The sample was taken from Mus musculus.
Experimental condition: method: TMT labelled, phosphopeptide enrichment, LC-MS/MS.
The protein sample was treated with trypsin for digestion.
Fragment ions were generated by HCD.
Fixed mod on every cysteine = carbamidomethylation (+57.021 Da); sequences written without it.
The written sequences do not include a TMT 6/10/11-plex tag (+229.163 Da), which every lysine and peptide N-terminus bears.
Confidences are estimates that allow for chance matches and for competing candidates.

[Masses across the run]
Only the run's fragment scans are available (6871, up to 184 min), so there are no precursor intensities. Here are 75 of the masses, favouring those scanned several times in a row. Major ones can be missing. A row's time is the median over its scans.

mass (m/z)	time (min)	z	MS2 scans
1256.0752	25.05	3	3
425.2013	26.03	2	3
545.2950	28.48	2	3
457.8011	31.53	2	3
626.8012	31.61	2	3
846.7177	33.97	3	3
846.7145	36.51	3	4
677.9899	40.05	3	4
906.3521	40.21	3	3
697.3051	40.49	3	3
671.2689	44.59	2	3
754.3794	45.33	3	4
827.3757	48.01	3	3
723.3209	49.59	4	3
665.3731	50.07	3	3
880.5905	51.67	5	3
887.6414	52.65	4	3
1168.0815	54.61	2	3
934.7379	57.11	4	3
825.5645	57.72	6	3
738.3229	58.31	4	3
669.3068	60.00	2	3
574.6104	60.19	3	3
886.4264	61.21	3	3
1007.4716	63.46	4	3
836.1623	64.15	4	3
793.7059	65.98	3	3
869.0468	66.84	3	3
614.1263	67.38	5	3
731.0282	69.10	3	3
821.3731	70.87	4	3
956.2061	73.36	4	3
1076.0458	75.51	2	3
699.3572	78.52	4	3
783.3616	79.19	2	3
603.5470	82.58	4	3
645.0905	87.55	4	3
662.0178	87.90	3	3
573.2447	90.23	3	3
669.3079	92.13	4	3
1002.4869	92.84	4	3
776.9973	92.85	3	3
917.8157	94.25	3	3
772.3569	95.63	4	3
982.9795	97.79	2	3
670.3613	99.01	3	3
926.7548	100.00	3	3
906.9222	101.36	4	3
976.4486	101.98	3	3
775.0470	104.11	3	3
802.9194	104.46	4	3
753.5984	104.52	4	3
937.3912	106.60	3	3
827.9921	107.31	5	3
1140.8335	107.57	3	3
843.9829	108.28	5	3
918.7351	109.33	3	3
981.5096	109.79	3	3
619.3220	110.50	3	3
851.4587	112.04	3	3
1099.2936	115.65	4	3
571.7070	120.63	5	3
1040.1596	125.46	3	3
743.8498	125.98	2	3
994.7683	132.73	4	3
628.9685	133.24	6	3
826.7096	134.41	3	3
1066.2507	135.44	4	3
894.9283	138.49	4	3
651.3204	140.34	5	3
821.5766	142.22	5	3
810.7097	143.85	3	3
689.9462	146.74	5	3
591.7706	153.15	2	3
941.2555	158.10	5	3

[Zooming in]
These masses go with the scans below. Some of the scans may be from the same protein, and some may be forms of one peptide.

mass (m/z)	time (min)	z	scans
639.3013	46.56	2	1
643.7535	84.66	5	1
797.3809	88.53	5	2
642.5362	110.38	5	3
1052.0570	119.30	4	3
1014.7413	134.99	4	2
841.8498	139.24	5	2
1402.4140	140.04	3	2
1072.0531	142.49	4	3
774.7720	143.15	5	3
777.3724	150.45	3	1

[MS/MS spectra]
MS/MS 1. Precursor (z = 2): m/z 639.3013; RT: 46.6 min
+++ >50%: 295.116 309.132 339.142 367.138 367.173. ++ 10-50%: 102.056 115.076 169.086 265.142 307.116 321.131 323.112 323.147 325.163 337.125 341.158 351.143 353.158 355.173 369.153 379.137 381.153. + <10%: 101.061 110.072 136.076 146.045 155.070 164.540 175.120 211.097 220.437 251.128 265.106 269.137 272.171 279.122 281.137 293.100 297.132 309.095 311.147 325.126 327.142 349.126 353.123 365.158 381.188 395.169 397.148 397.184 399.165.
Assignments: none made
First choice: none found

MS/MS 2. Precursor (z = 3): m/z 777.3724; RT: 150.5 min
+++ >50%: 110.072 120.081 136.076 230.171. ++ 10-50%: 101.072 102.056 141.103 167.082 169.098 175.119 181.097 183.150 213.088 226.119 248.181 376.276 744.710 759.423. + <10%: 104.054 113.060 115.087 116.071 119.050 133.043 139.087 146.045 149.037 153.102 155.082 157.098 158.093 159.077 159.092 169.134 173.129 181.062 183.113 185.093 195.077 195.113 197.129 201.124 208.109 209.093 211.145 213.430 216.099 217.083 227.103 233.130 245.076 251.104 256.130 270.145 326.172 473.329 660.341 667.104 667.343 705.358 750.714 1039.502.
Assignments: none made
First choice: not identified

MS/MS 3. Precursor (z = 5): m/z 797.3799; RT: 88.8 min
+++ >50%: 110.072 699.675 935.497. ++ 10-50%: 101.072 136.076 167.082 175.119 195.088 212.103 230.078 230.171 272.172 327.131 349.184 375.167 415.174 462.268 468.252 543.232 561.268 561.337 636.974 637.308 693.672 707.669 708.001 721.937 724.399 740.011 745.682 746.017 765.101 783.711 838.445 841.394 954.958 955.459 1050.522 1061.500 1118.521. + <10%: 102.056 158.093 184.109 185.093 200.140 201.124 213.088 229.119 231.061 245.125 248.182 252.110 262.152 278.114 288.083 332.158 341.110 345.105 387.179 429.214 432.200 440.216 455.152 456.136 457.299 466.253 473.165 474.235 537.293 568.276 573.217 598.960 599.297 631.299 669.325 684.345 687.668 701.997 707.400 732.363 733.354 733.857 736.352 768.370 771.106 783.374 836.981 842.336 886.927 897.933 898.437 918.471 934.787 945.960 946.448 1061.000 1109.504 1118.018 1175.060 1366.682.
Assignments: none made
First choice: unassigned

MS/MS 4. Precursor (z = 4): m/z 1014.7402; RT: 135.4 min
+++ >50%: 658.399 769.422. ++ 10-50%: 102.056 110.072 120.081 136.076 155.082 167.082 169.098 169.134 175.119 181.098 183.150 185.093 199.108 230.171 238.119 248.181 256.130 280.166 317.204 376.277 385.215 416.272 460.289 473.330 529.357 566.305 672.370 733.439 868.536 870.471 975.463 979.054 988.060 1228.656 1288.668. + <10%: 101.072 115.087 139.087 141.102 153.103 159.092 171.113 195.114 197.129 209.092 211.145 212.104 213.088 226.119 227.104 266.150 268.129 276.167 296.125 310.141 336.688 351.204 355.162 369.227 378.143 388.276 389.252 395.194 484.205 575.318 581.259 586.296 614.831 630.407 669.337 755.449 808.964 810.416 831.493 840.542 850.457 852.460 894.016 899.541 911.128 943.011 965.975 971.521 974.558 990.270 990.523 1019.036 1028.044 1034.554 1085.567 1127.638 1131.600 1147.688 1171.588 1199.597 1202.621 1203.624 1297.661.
Assignments:
y1 +R	175.119
y2 +T	276.167
y3 +L	389.252
y4 +A	460.289
y5 +D	575.318
y6 +P	672.370
y6(2+)	336.688
y7 +P	769.422
y7(2+)	385.215
y8 +T	870.471
y9 +T	971.521
y10 +N	1085.567
y11 +N	1199.597
b1 +S	317.204
b2 +V	416.272
b3 +I	529.357
b4 +E	658.399
b5 +P	755.449
b6 +L	868.536
b15(2+)	943.011
y8-18	852.460
b9-98	1147.688
b13-98(2+)	808.964
b15-98(2+)	894.016
b17-98(2+)	1028.044
a2	388.276
a4	630.407
a6	840.542
internal-PPD	310.141
internal-PVT(ph)	378.143
imm. E	102.056
cleaved tag	230.171
First choice: SVIEPLPVT(ph)PTRDVATS(ph)PIS(ph)PTENNTTPPDALTR (uncertain, 50%); SVIEPLPVT(ph)PTRDVATSPIS(ph)PT(ph)ENNTTPPDALTR (outside chance, 20%); SVIEPLPVT(ph)PTRDVATS(ph)PISPT(ph)ENNTTPPDALTR (outside chance, 10%); SVIEPLPVT(ph)PTRDVAT(ph)SPIS(ph)PTENNTTPPDALTR (outside chance, 10%)
The fragments leave the site open.
Protein: Serine/threonine-protein kinase PAK 1 (Pak1, O88643)

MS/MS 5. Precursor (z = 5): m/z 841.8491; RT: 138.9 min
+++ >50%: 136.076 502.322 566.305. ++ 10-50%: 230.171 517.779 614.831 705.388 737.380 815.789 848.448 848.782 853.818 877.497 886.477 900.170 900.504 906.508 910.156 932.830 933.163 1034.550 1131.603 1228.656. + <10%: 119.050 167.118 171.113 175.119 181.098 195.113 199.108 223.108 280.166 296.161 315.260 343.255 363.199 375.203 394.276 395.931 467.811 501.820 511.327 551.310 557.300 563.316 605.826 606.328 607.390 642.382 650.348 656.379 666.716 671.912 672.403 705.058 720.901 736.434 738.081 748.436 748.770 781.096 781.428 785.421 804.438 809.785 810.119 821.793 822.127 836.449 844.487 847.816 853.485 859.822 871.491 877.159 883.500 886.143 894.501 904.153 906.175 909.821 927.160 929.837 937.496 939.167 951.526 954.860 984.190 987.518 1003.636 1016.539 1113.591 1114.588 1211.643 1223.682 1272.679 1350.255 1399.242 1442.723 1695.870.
Assignments:
y1 +R	175.119
y3 +TS	363.199
y5 +SL	563.316
y6 +S	650.348
y7 +S	737.380
y8 +V	836.449
y9 +T	937.496
y10 +P	1034.550
y10(2+)	517.779
y11 +P	1131.603
y11(2+)	566.305
y12 +P	1228.656
y12(2+)	614.831
b1 +I	343.255
b3(2+) +SK	394.276
b4(2+) +F	467.811
b5(2+) +S(ph)	551.310
b7(2+) +PI	656.379
b8(2+) +E	720.901
b9(2+) +E	785.421
b11(3+) +AK	666.716
b12(3+) +D	705.058
b13(3+) +V	738.081
b14(3+) +E	781.096
b16(3+) +SD	848.448
b17(3+) +L	886.143
b18(3+) +A	909.821
y10-18	1016.539
y11-18	1113.591
y11-18(2+)	557.300
y12-18(2+)	605.826
b5-98	1003.636
b5-98(2+)	502.322
b7-98(2+)	607.390
b8-98(2+)	671.912
b9-98(2+)	736.434
b19-17(2+)	1399.242
a1	315.260
internal-PP-28	167.118
internal-PT-28	171.113
internal-PT-18	181.098
internal-PP	195.113
internal-PT	199.108
internal-PPT	296.161
imm. Y	136.076
cleaved tag	230.171
y12-18(2+) 13C	606.328
b12(3+) 13C	705.388
b14(3+) 13C	781.428
b16(3+) 13C	848.782
b17(3+) 13C	886.477
b18(3+) 13C	910.156
y11-18 13C	1114.588
First choice: ISKFS(ph)PIEEAKDVESDLASYPPPTVSSSLTSR (secure, 98%)
Protein: Protein bassoon (Bsn, O88737)

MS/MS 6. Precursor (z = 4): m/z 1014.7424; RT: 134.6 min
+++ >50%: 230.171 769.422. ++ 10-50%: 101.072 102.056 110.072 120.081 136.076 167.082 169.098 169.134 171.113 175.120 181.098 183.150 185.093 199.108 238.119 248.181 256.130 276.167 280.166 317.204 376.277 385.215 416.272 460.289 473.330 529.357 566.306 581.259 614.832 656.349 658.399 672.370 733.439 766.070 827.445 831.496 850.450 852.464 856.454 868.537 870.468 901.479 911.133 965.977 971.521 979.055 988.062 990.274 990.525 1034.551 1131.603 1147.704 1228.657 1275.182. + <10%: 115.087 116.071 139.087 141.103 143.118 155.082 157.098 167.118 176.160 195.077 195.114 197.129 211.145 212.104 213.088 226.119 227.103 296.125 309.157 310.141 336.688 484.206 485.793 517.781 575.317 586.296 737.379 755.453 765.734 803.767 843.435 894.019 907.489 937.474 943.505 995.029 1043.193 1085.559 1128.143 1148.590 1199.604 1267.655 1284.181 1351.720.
Assignments:
y1 +R	175.120
y2 +T	276.167
y4 +AL	460.289
y5 +D	575.317
y6 +P	672.370
y6(2+)	336.688
y7 +P	769.422
y7(2+)	385.215
y8 +T	870.468
y9 +T	971.521
y10 +N	1085.559
y11 +N	1199.604
b1 +S	317.204
b2 +V	416.272
b3 +I	529.357
b4 +E	658.399
b5 +P	755.453
b6 +L	868.537
b14(2+)	907.489
y8-18	852.464
b9-98	1147.704
b15-98(2+)	894.019
internal-PPD	310.141
imm. E	102.056
cleaved tag	230.171
First choice: SVIEPLPVT(ph)PTRDVATS(ph)PIS(ph)PTENNTTPPDALTR (outside chance, 35%); SVIEPLPVT(ph)PTRDVATSPIS(ph)PT(ph)ENNTTPPDALTR (outside chance, 35%); SVIEPLPVT(ph)PTRDVATS(ph)PISPT(ph)ENNTTPPDALTR (outside chance, 5%); SVIEPLPVT(ph)PTRDVAT(ph)S(ph)PISPTENNTTPPDALTR (outside chance, 5%)
The fragments leave the site open.
Protein: Serine/threonine-protein kinase PAK 1 (Pak1, O88643)

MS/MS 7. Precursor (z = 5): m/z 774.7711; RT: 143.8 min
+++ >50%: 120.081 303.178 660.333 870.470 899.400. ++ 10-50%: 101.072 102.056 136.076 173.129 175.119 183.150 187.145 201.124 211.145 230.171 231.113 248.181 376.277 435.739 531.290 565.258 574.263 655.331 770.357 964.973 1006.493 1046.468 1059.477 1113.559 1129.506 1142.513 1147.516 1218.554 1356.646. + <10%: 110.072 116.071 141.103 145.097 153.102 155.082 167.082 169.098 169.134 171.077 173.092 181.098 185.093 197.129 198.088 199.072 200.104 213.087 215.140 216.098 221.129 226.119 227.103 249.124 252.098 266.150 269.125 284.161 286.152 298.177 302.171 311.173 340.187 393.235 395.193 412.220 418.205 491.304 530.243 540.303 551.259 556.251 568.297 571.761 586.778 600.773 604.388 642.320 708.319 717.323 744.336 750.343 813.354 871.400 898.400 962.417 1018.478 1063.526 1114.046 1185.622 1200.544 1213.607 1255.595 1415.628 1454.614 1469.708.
Assignments:
y1 +R	175.119
y2 +Q	303.178
y3 +D	418.205
y4 +L	531.290
y4(2+)	266.150
y5 +E	660.333
y7 +PL	870.470
y7(2+)	435.739
y10 +SLD	1185.622
y16(2+)	964.973
b1 +Y	393.235
b2 +F	540.303
b3 +D	655.331
b4 +D	770.357
b5 +E	899.400
b6 +F	1046.468
b7 +T	1147.516
b8 +A	1218.554
y2-17	286.152
y5-18	642.320
y17-98(2+)	1006.493
y19-98(2+)	1113.559
y21-98(2+)	1213.607
b7-18	1129.506
b8-18	1200.544
b10-18	1415.628
a5	871.400
a6	1018.478
internal-TA-28	145.097
internal-TA-18	155.082
internal-TA	173.092
internal-SI-28	173.129
internal-PL-28	183.150
internal-PD-28	185.093
internal-IT-28	187.145
internal-IT-18	197.129
internal-QS-18	198.088
internal-AQ	200.104
internal-SI	201.124
internal-PL	211.145
internal-PD	213.087
internal-IT	215.140
internal-QS	216.098
internal-FT-28	221.129
internal-FT-18	231.113
internal-FT	249.124
internal-SIT-18	284.161
internal-SIT	302.171
internal-PLE	340.187
internal-PLELD	568.297
internal-PPDRYD	744.336
imm. Q	101.072
imm. E	102.056
imm. F	120.081
imm. Y	136.076
cleaved tag	230.171
First choice: YFDDEFTAQSITIT(ph)PPDRYDSLDPLELDQR (probable, 95%)
Protein: RAC-beta serine/threonine-protein kinase (Akt2, Q60823)

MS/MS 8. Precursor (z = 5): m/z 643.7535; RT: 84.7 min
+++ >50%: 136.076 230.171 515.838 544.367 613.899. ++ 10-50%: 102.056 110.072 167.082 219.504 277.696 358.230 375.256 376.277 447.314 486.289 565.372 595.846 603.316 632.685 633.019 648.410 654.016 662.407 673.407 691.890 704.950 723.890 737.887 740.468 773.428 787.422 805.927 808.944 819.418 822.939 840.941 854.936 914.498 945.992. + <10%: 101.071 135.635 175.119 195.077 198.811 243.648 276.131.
Assignments:
y1 +K	376.277
y2 +A	447.314
y3 +P	544.367
y4 +E	673.407
y5(2+) +K	515.838
y6(2+) +V	565.372
y7(2+) +P	613.899
b1 +Q	358.230
b2 +Q	486.289
b10(2+)	737.887
b11(2+) +Y	819.418
b12(2+) +A	854.936
y8-98(2+)	648.410
y9-98(2+)	704.950
y10-98(2+)	740.468
b14-98(2+)	945.992
imm. Q	101.071
imm. E	102.056
imm. Y	136.076
cleaved tag	230.171
First choice: QQPYQM(ox)RPSLYALS(ph)PVKEPAK (secure, 99%)
Protein: Synaptopodin (Synpo, Q8CC35)

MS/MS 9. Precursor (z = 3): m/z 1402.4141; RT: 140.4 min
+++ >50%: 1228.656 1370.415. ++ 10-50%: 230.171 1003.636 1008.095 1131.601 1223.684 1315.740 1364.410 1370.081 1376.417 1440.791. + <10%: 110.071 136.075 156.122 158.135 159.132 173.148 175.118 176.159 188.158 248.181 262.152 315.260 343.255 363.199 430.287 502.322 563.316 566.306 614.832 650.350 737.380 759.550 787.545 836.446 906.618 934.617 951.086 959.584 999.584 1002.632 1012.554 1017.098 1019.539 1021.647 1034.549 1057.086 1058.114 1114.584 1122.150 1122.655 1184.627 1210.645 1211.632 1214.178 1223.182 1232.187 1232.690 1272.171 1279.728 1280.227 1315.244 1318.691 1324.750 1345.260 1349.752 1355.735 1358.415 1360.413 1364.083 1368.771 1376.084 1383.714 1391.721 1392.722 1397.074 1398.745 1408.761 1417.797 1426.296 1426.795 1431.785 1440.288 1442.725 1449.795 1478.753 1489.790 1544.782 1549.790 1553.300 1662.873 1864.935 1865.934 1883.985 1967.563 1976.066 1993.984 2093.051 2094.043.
Same neutral mass as scan 5, at another charge. The peaks in common include that scan's y6, y7, y8, y10, y11, y11(2+), y12 and y12(2+).
Assignments:
y1 +R	175.118
y2 +S	262.152
y3 +T	363.199
y5 +SL	563.316
y6 +S	650.350
y7 +S	737.380
y8 +V	836.446
y10 +PT	1034.549
y11 +P	1131.601
y11(2+)	566.306
y12 +P	1228.656
y12(2+)	614.832
y13 +Y	1391.721
y14 +S	1478.753
y15 +A	1549.790
y16 +L	1662.873
y18 +SD	1864.935
y19 +E	1993.984
y20 +V	2093.051
y23(2+) +AKD	1318.691
b1 +I	343.255
b2 +S	430.287
b3 +K	787.545
b4 +F	934.617
b8	1440.791
b12(2+)	1057.086
b16(2+)	1272.171
y11-17	1114.584
y12-18	1210.645
y12-17	1211.632
b5-98	1003.636
b5-98(2+)	502.322
b12-98(2+)	1008.095
b14-98(2+)	1122.150
b16-98(2+)	1223.182
b17-98(2+)	1279.728
b18-98(2+)	1315.244
b19-18(2+)	1398.745
b20-98(2+)	1440.288
a1	315.260
a3	759.550
a4	906.618
imm. Y	136.075
cleaved tag	230.171
b14-98(2+) 13C	1122.655
b16-98(2+) 13C	1223.684
b17-98(2+) 13C	1280.227
b18-98(2+) 13C	1315.740
y13 13C	1392.722
y18 13C	1865.934
y20 13C	2094.043
First choice: ISKFS(ph)PIEEAKDVESDLASYPPPTVSSSLTSR (secure, 99%)
Protein: Protein bassoon (Bsn, O88737)

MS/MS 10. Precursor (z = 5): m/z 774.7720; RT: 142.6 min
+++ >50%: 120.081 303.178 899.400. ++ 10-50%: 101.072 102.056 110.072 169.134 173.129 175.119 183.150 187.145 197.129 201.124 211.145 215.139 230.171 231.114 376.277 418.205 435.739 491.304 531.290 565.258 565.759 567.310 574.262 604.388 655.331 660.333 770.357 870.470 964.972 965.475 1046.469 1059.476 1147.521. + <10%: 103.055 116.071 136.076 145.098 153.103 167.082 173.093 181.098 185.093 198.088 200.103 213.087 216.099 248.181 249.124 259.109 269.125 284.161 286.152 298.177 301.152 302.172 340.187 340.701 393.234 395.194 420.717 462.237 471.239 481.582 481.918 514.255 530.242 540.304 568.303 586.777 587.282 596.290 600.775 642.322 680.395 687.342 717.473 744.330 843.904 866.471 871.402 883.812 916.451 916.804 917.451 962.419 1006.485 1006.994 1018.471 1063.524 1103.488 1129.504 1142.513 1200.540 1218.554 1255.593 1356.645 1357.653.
The same precursor as scan 7. Shared peaks include that scan's y1, y2, y3, y4, y5, y7, y7(2+) and y16(2+).
Assignments:
y1 +R	175.119
y2 +Q	303.178
y3 +D	418.205
y4 +L	531.290
y5 +E	660.333
y7 +PL	870.470
y7(2+)	435.739
y15(2+)	916.451
y16(2+) +P	964.972
b1 +Y	393.234
b2 +F	540.304
b3 +D	655.331
b4 +D	770.357
b5 +E	899.400
b6 +F	1046.469
b7 +T	1147.521
b8 +A	1218.554
y2-17	286.152
y5-18	642.322
y17-98(2+)	1006.485
b7-18	1129.504
b8-18	1200.540
a5	871.402
a6	1018.471
internal-TA-28	145.098
internal-TA	173.093
internal-SI-28	173.129
internal-PL-28	183.150
internal-PD-28	185.093
internal-IT-28	187.145
internal-IT-18	197.129
internal-QS-18	198.088
internal-AQ	200.103
internal-SI	201.124
internal-PL	211.145
internal-PD	213.087
internal-IT	215.139
internal-QS	216.099
internal-FT-18	231.114
internal-FT	249.124
internal-SIT-18	284.161
internal-TAQ	301.152
internal-SIT	302.172
internal-PLE	340.187
internal-PLELD	568.303
internal-PPDRYD	744.330
imm. Q	101.072
imm. E	102.056
imm. F	120.081
imm. Y	136.076
cleaved tag	230.171
y16(2+) 13C	965.475
y17-98(2+) 13C	1006.994
First choice: YFDDEFTAQSITIT(ph)PPDRYDSLDPLELDQR (favoured, 75%); YFDDEFTAQS(ph)ITITPPDRYDSLDPLELDQR (outside chance, 15%); YFDDEFTAQSIT(ph)ITPPDRYDSLDPLELDQR (outside chance, 5%)
The fragments leave the site open.
Protein: RAC-beta serine/threonine-protein kinase (Akt2, Q60823)

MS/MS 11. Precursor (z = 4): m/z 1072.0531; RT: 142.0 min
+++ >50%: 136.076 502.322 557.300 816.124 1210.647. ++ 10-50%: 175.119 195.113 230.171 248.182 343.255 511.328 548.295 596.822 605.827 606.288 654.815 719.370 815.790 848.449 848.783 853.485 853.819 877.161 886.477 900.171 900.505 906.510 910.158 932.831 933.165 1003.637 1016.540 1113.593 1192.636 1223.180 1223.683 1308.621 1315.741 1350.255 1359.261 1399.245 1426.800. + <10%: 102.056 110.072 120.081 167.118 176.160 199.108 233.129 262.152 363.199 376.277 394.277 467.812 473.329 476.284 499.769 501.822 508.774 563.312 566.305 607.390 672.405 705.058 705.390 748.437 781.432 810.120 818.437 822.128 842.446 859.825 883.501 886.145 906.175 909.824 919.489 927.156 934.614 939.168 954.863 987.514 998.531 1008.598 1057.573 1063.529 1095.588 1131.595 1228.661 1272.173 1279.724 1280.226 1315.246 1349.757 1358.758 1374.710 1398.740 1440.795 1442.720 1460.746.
Assignments:
y1 +R	175.119
y2 +S	262.152
y3 +T	363.199
y4 +L	476.284
y5 +S	563.312
y11(2+)	606.288
y12 +P	1308.621
y12(2+)	654.815
b1 +I	343.255
b3(2+) +SK	394.277
b4 +F	934.614
b4(2+)	467.812
b8	1440.795
b12(3+)	705.058
b16(2+)	1272.173
b16(3+)	848.449
b17(3+) +L	886.145
b18(3+) +A	909.824
y7-98	719.370
y8-98	818.437
y9-98	919.489
y10-98	1016.540
y10-98(2+)	508.774
y11-98	1113.593
y11-98(2+)	557.300
y12-98	1210.647
y12-98(2+)	605.827
y14-98	1460.746
b5-98	1003.637
b5-98(2+)	502.322
b7-98(2+)	607.390
b16-98(2+)	1223.180
b17-98(2+)	1279.724
b18-98(2+)	1315.246
b19-98(2+)	1358.758
b19-18(2+)	1398.740
b19-17(2+)	1399.245
internal-PP-28	167.118
internal-PP	195.113
internal-PT	199.108
imm. E	102.056
imm. F	120.081
imm. Y	136.076
cleaved tag	230.171
b12(3+) 13C	705.390
b16(3+) 13C	848.783
b17(3+) 13C	886.477
b18(3+) 13C	910.158
b16-98(2+) 13C	1223.683
b17-98(2+) 13C	1280.226
b18-98(2+) 13C	1315.741
b19-98(2+) 13C	1359.261
First choice: ISKFS(ph)PIEEAKDVESDLASYPPPTVSS(ph)SLTSR (uncertain, 45%); ISKFS(ph)PIEEAKDVESDLASYPPPTVS(ph)SSLTSR (uncertain, 45%); ISKFS(ph)PIEEAKDVESDLASYPPPTVSSS(ph)LTSR (outside chance, 5%)
The fragments leave the site open.
Protein: Protein bassoon (Bsn, O88737)

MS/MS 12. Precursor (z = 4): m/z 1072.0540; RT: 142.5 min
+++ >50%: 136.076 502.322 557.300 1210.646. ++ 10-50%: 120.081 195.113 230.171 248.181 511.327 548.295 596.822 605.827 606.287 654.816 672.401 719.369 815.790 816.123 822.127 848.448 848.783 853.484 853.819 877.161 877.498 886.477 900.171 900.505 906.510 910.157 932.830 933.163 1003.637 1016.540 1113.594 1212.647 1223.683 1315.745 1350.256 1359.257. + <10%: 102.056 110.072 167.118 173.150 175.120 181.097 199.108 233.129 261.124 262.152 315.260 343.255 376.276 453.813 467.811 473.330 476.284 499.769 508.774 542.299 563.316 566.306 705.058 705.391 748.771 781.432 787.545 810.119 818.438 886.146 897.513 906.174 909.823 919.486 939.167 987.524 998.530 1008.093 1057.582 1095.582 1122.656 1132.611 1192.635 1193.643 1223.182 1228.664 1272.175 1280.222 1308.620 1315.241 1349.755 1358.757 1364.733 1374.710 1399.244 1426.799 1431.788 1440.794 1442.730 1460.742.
Assignments:
y1 +R	175.120
y2 +S	262.152
y4 +LT	476.284
y5 +S	563.316
y11(2+)	606.287
y12 +P	1308.620
y12(2+)	654.816
b1 +I	343.255
b3 +SK	787.545
b4(2+) +F	467.811
b8	1440.794
b12(3+)	705.058
b16(2+)	1272.175
b16(3+)	848.448
b17(3+) +L	886.146
b18(3+) +A	909.823
y7-98	719.369
y8-98	818.438
y9-98	919.486
y10-98	1016.540
y10-98(2+)	508.774
y11-98	1113.594
y11-98(2+)	557.300
y12-98	1210.646
y12-98(2+)	605.827
y14-98	1460.742
b5-98	1003.637
b5-98(2+)	502.322
b12-98(2+)	1008.093
b16-98(2+)	1223.182
b18-98(2+)	1315.241
b19-98(2+)	1358.757
b19-17(2+)	1399.244
a1	315.260
internal-PP-28	167.118
internal-PT-18	181.097
internal-PP	195.113
internal-PT	199.108
internal-YP-28	233.129
internal-YP	261.124
imm. E	102.056
imm. F	120.081
imm. Y	136.076
cleaved tag	230.171
b12(3+) 13C	705.391
b16(3+) 13C	848.783
b17(3+) 13C	886.477
b18(3+) 13C	910.157
b16-98(2+) 13C	1223.683
b18-98(2+) 13C	1315.745
b19-98(2+) 13C	1359.257
First choice: ISKFS(ph)PIEEAKDVESDLASYPPPTVSS(ph)SLTSR (uncertain, 45%); ISKFS(ph)PIEEAKDVESDLASYPPPTVS(ph)SSLTSR (uncertain, 45%)
The fragments leave the site open.
Protein: Protein bassoon (Bsn, O88737)

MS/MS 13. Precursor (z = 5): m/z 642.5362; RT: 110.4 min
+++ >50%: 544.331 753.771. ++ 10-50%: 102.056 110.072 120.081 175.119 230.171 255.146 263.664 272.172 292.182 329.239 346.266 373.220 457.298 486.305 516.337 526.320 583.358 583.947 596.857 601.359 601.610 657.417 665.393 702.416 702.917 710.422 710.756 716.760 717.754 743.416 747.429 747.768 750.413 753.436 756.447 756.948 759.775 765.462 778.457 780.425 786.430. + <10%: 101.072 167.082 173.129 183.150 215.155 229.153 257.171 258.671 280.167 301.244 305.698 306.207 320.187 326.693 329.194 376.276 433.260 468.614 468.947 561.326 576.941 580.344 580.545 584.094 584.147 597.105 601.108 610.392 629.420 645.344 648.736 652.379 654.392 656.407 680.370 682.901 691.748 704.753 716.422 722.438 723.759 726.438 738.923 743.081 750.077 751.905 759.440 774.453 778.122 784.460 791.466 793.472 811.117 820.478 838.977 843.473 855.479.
Assignments: none made
First choice: no confident match

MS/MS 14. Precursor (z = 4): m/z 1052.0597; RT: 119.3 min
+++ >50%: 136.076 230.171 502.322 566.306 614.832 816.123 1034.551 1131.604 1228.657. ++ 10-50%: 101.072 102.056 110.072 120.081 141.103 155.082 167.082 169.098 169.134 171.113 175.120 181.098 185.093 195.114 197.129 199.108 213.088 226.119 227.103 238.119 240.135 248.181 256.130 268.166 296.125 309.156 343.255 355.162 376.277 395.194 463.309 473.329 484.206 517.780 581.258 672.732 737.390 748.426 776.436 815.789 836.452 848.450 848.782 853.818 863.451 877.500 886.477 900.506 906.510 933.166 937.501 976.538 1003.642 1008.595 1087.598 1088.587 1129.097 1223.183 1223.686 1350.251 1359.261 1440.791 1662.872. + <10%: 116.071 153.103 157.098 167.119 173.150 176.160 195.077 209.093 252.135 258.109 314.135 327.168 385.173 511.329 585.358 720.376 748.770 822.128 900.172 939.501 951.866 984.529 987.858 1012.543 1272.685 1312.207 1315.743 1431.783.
Same neutral mass as scan 5, in a different charge state, but 20 min earlier. The peaks in common include scan 5's y8, y9, y10, y10(2+), y11, y11(2+), y12 and y12(2+).
Assignments:
y1 +R	175.120
y8	836.452
y9 +T	937.501
y10 +P	1034.551
y10(2+)	517.780
y11 +P	1131.604
y11(2+)	566.306
y12 +P	1228.657
y12(2+)	614.832
y16	1662.872
b1 +I	343.255
b8	1440.791
b16(3+)	848.450
b5-98	1003.642
b5-98(2+)	502.322
b16-98(2+)	1223.183
imm. E	102.056
imm. F	120.081
imm. Y	136.076
cleaved tag	230.171
b16(3+) 13C	848.782
b16-98(2+) 13C	1223.686
First choice: ISKFS(ph)PIEEAKDVESDLASYPPPTVSSSLTSR (favoured, 80%); IS(ph)KFSPIEEAKDVESDLASYPPPTVSSSLTSR (outside chance, 10%)
The fragments leave the site open.
Protein: Protein bassoon (Bsn, O88737)

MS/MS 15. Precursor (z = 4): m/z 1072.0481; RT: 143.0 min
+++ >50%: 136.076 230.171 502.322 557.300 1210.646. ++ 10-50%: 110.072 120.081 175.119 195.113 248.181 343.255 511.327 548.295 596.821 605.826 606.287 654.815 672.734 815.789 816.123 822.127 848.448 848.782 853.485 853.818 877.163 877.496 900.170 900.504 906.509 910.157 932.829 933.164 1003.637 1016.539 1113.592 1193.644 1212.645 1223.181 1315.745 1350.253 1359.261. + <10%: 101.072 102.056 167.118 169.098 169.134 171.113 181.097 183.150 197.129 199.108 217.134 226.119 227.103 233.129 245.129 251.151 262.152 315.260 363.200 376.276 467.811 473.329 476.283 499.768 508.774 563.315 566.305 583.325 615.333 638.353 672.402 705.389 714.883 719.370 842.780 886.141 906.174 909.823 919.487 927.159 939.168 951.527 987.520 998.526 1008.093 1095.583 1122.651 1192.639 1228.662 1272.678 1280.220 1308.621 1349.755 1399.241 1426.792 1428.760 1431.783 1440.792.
Assignments:
y1 +R	175.119
y2 +S	262.152
y3 +T	363.200
y4 +L	476.283
y5 +S	563.315
y11(2+)	606.287
y12 +P	1308.621
y12(2+)	654.815
b1 +I	343.255
b4(2+) +SKF	467.811
b8	1440.792
b16(3+)	848.448
b17(3+) +L	886.141
b18(3+) +A	909.823
y7-98	719.370
y9-98	919.487
y10-98	1016.539
y10-98(2+)	508.774
y11-98	1113.592
y11-98(2+)	557.300
y12-98	1210.646
y12-98(2+)	605.826
b5-98	1003.637
b5-98(2+)	502.322
b12-98(2+)	1008.093
b16-98(2+)	1223.181
b19-17(2+)	1399.241
a1	315.260
internal-PP-28	167.118
internal-PT-28	171.113
internal-PT-18	181.097
internal-PP	195.113
internal-PT	199.108
imm. E	102.056
imm. F	120.081
imm. Y	136.076
cleaved tag	230.171
b16(3+) 13C	848.782
b18(3+) 13C	910.157
First choice: ISKFS(ph)PIEEAKDVESDLASYPPPTVS(ph)SSLTSR (uncertain, 45%); ISKFS(ph)PIEEAKDVESDLASYPPPTVSS(ph)SLTSR (outside chance, 35%); ISKFS(ph)PIEEAKDVESDLASYPPPT(ph)VSSSLTSR (outside chance, 10%)
The fragments leave the site open.
Protein: Protein bassoon (Bsn, O88737)

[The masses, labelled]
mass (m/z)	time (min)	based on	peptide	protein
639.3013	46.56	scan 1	no label	-
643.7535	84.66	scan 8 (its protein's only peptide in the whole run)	QQPYQM(ox)RPSLYALS(ph)PVKEPAK	Synpo (rests on one peptide)
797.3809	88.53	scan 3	no label	-
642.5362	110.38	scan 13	no label	-
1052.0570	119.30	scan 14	ISKFS(ph)PIEEAKDVESDLASYPPPTVSSSLTSR (site uncertain)	Bsn
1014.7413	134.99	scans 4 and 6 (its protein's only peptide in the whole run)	SVIEPLPVT(ph)PTRDVATS(ph)PIS(ph)PTENNTTPPDALTR (site uncertain)	Pak1 (rests on one peptide)
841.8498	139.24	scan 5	ISKFS(ph)PIEEAKDVESDLASYPPPTVSSSLTSR	Bsn
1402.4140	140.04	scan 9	ISKFS(ph)PIEEAKDVESDLASYPPPTVSSSLTSR	Bsn
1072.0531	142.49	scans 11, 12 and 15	ISKFS(ph)PIEEAKDVESDLASYPPPTVSS(ph)SLTSR (site uncertain)	Bsn
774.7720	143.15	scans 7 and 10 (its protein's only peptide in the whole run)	YFDDEFTAQSITIT(ph)PPDRYDSLDPLELDQR	Akt2 (rests on one peptide)
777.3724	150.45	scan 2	no label	-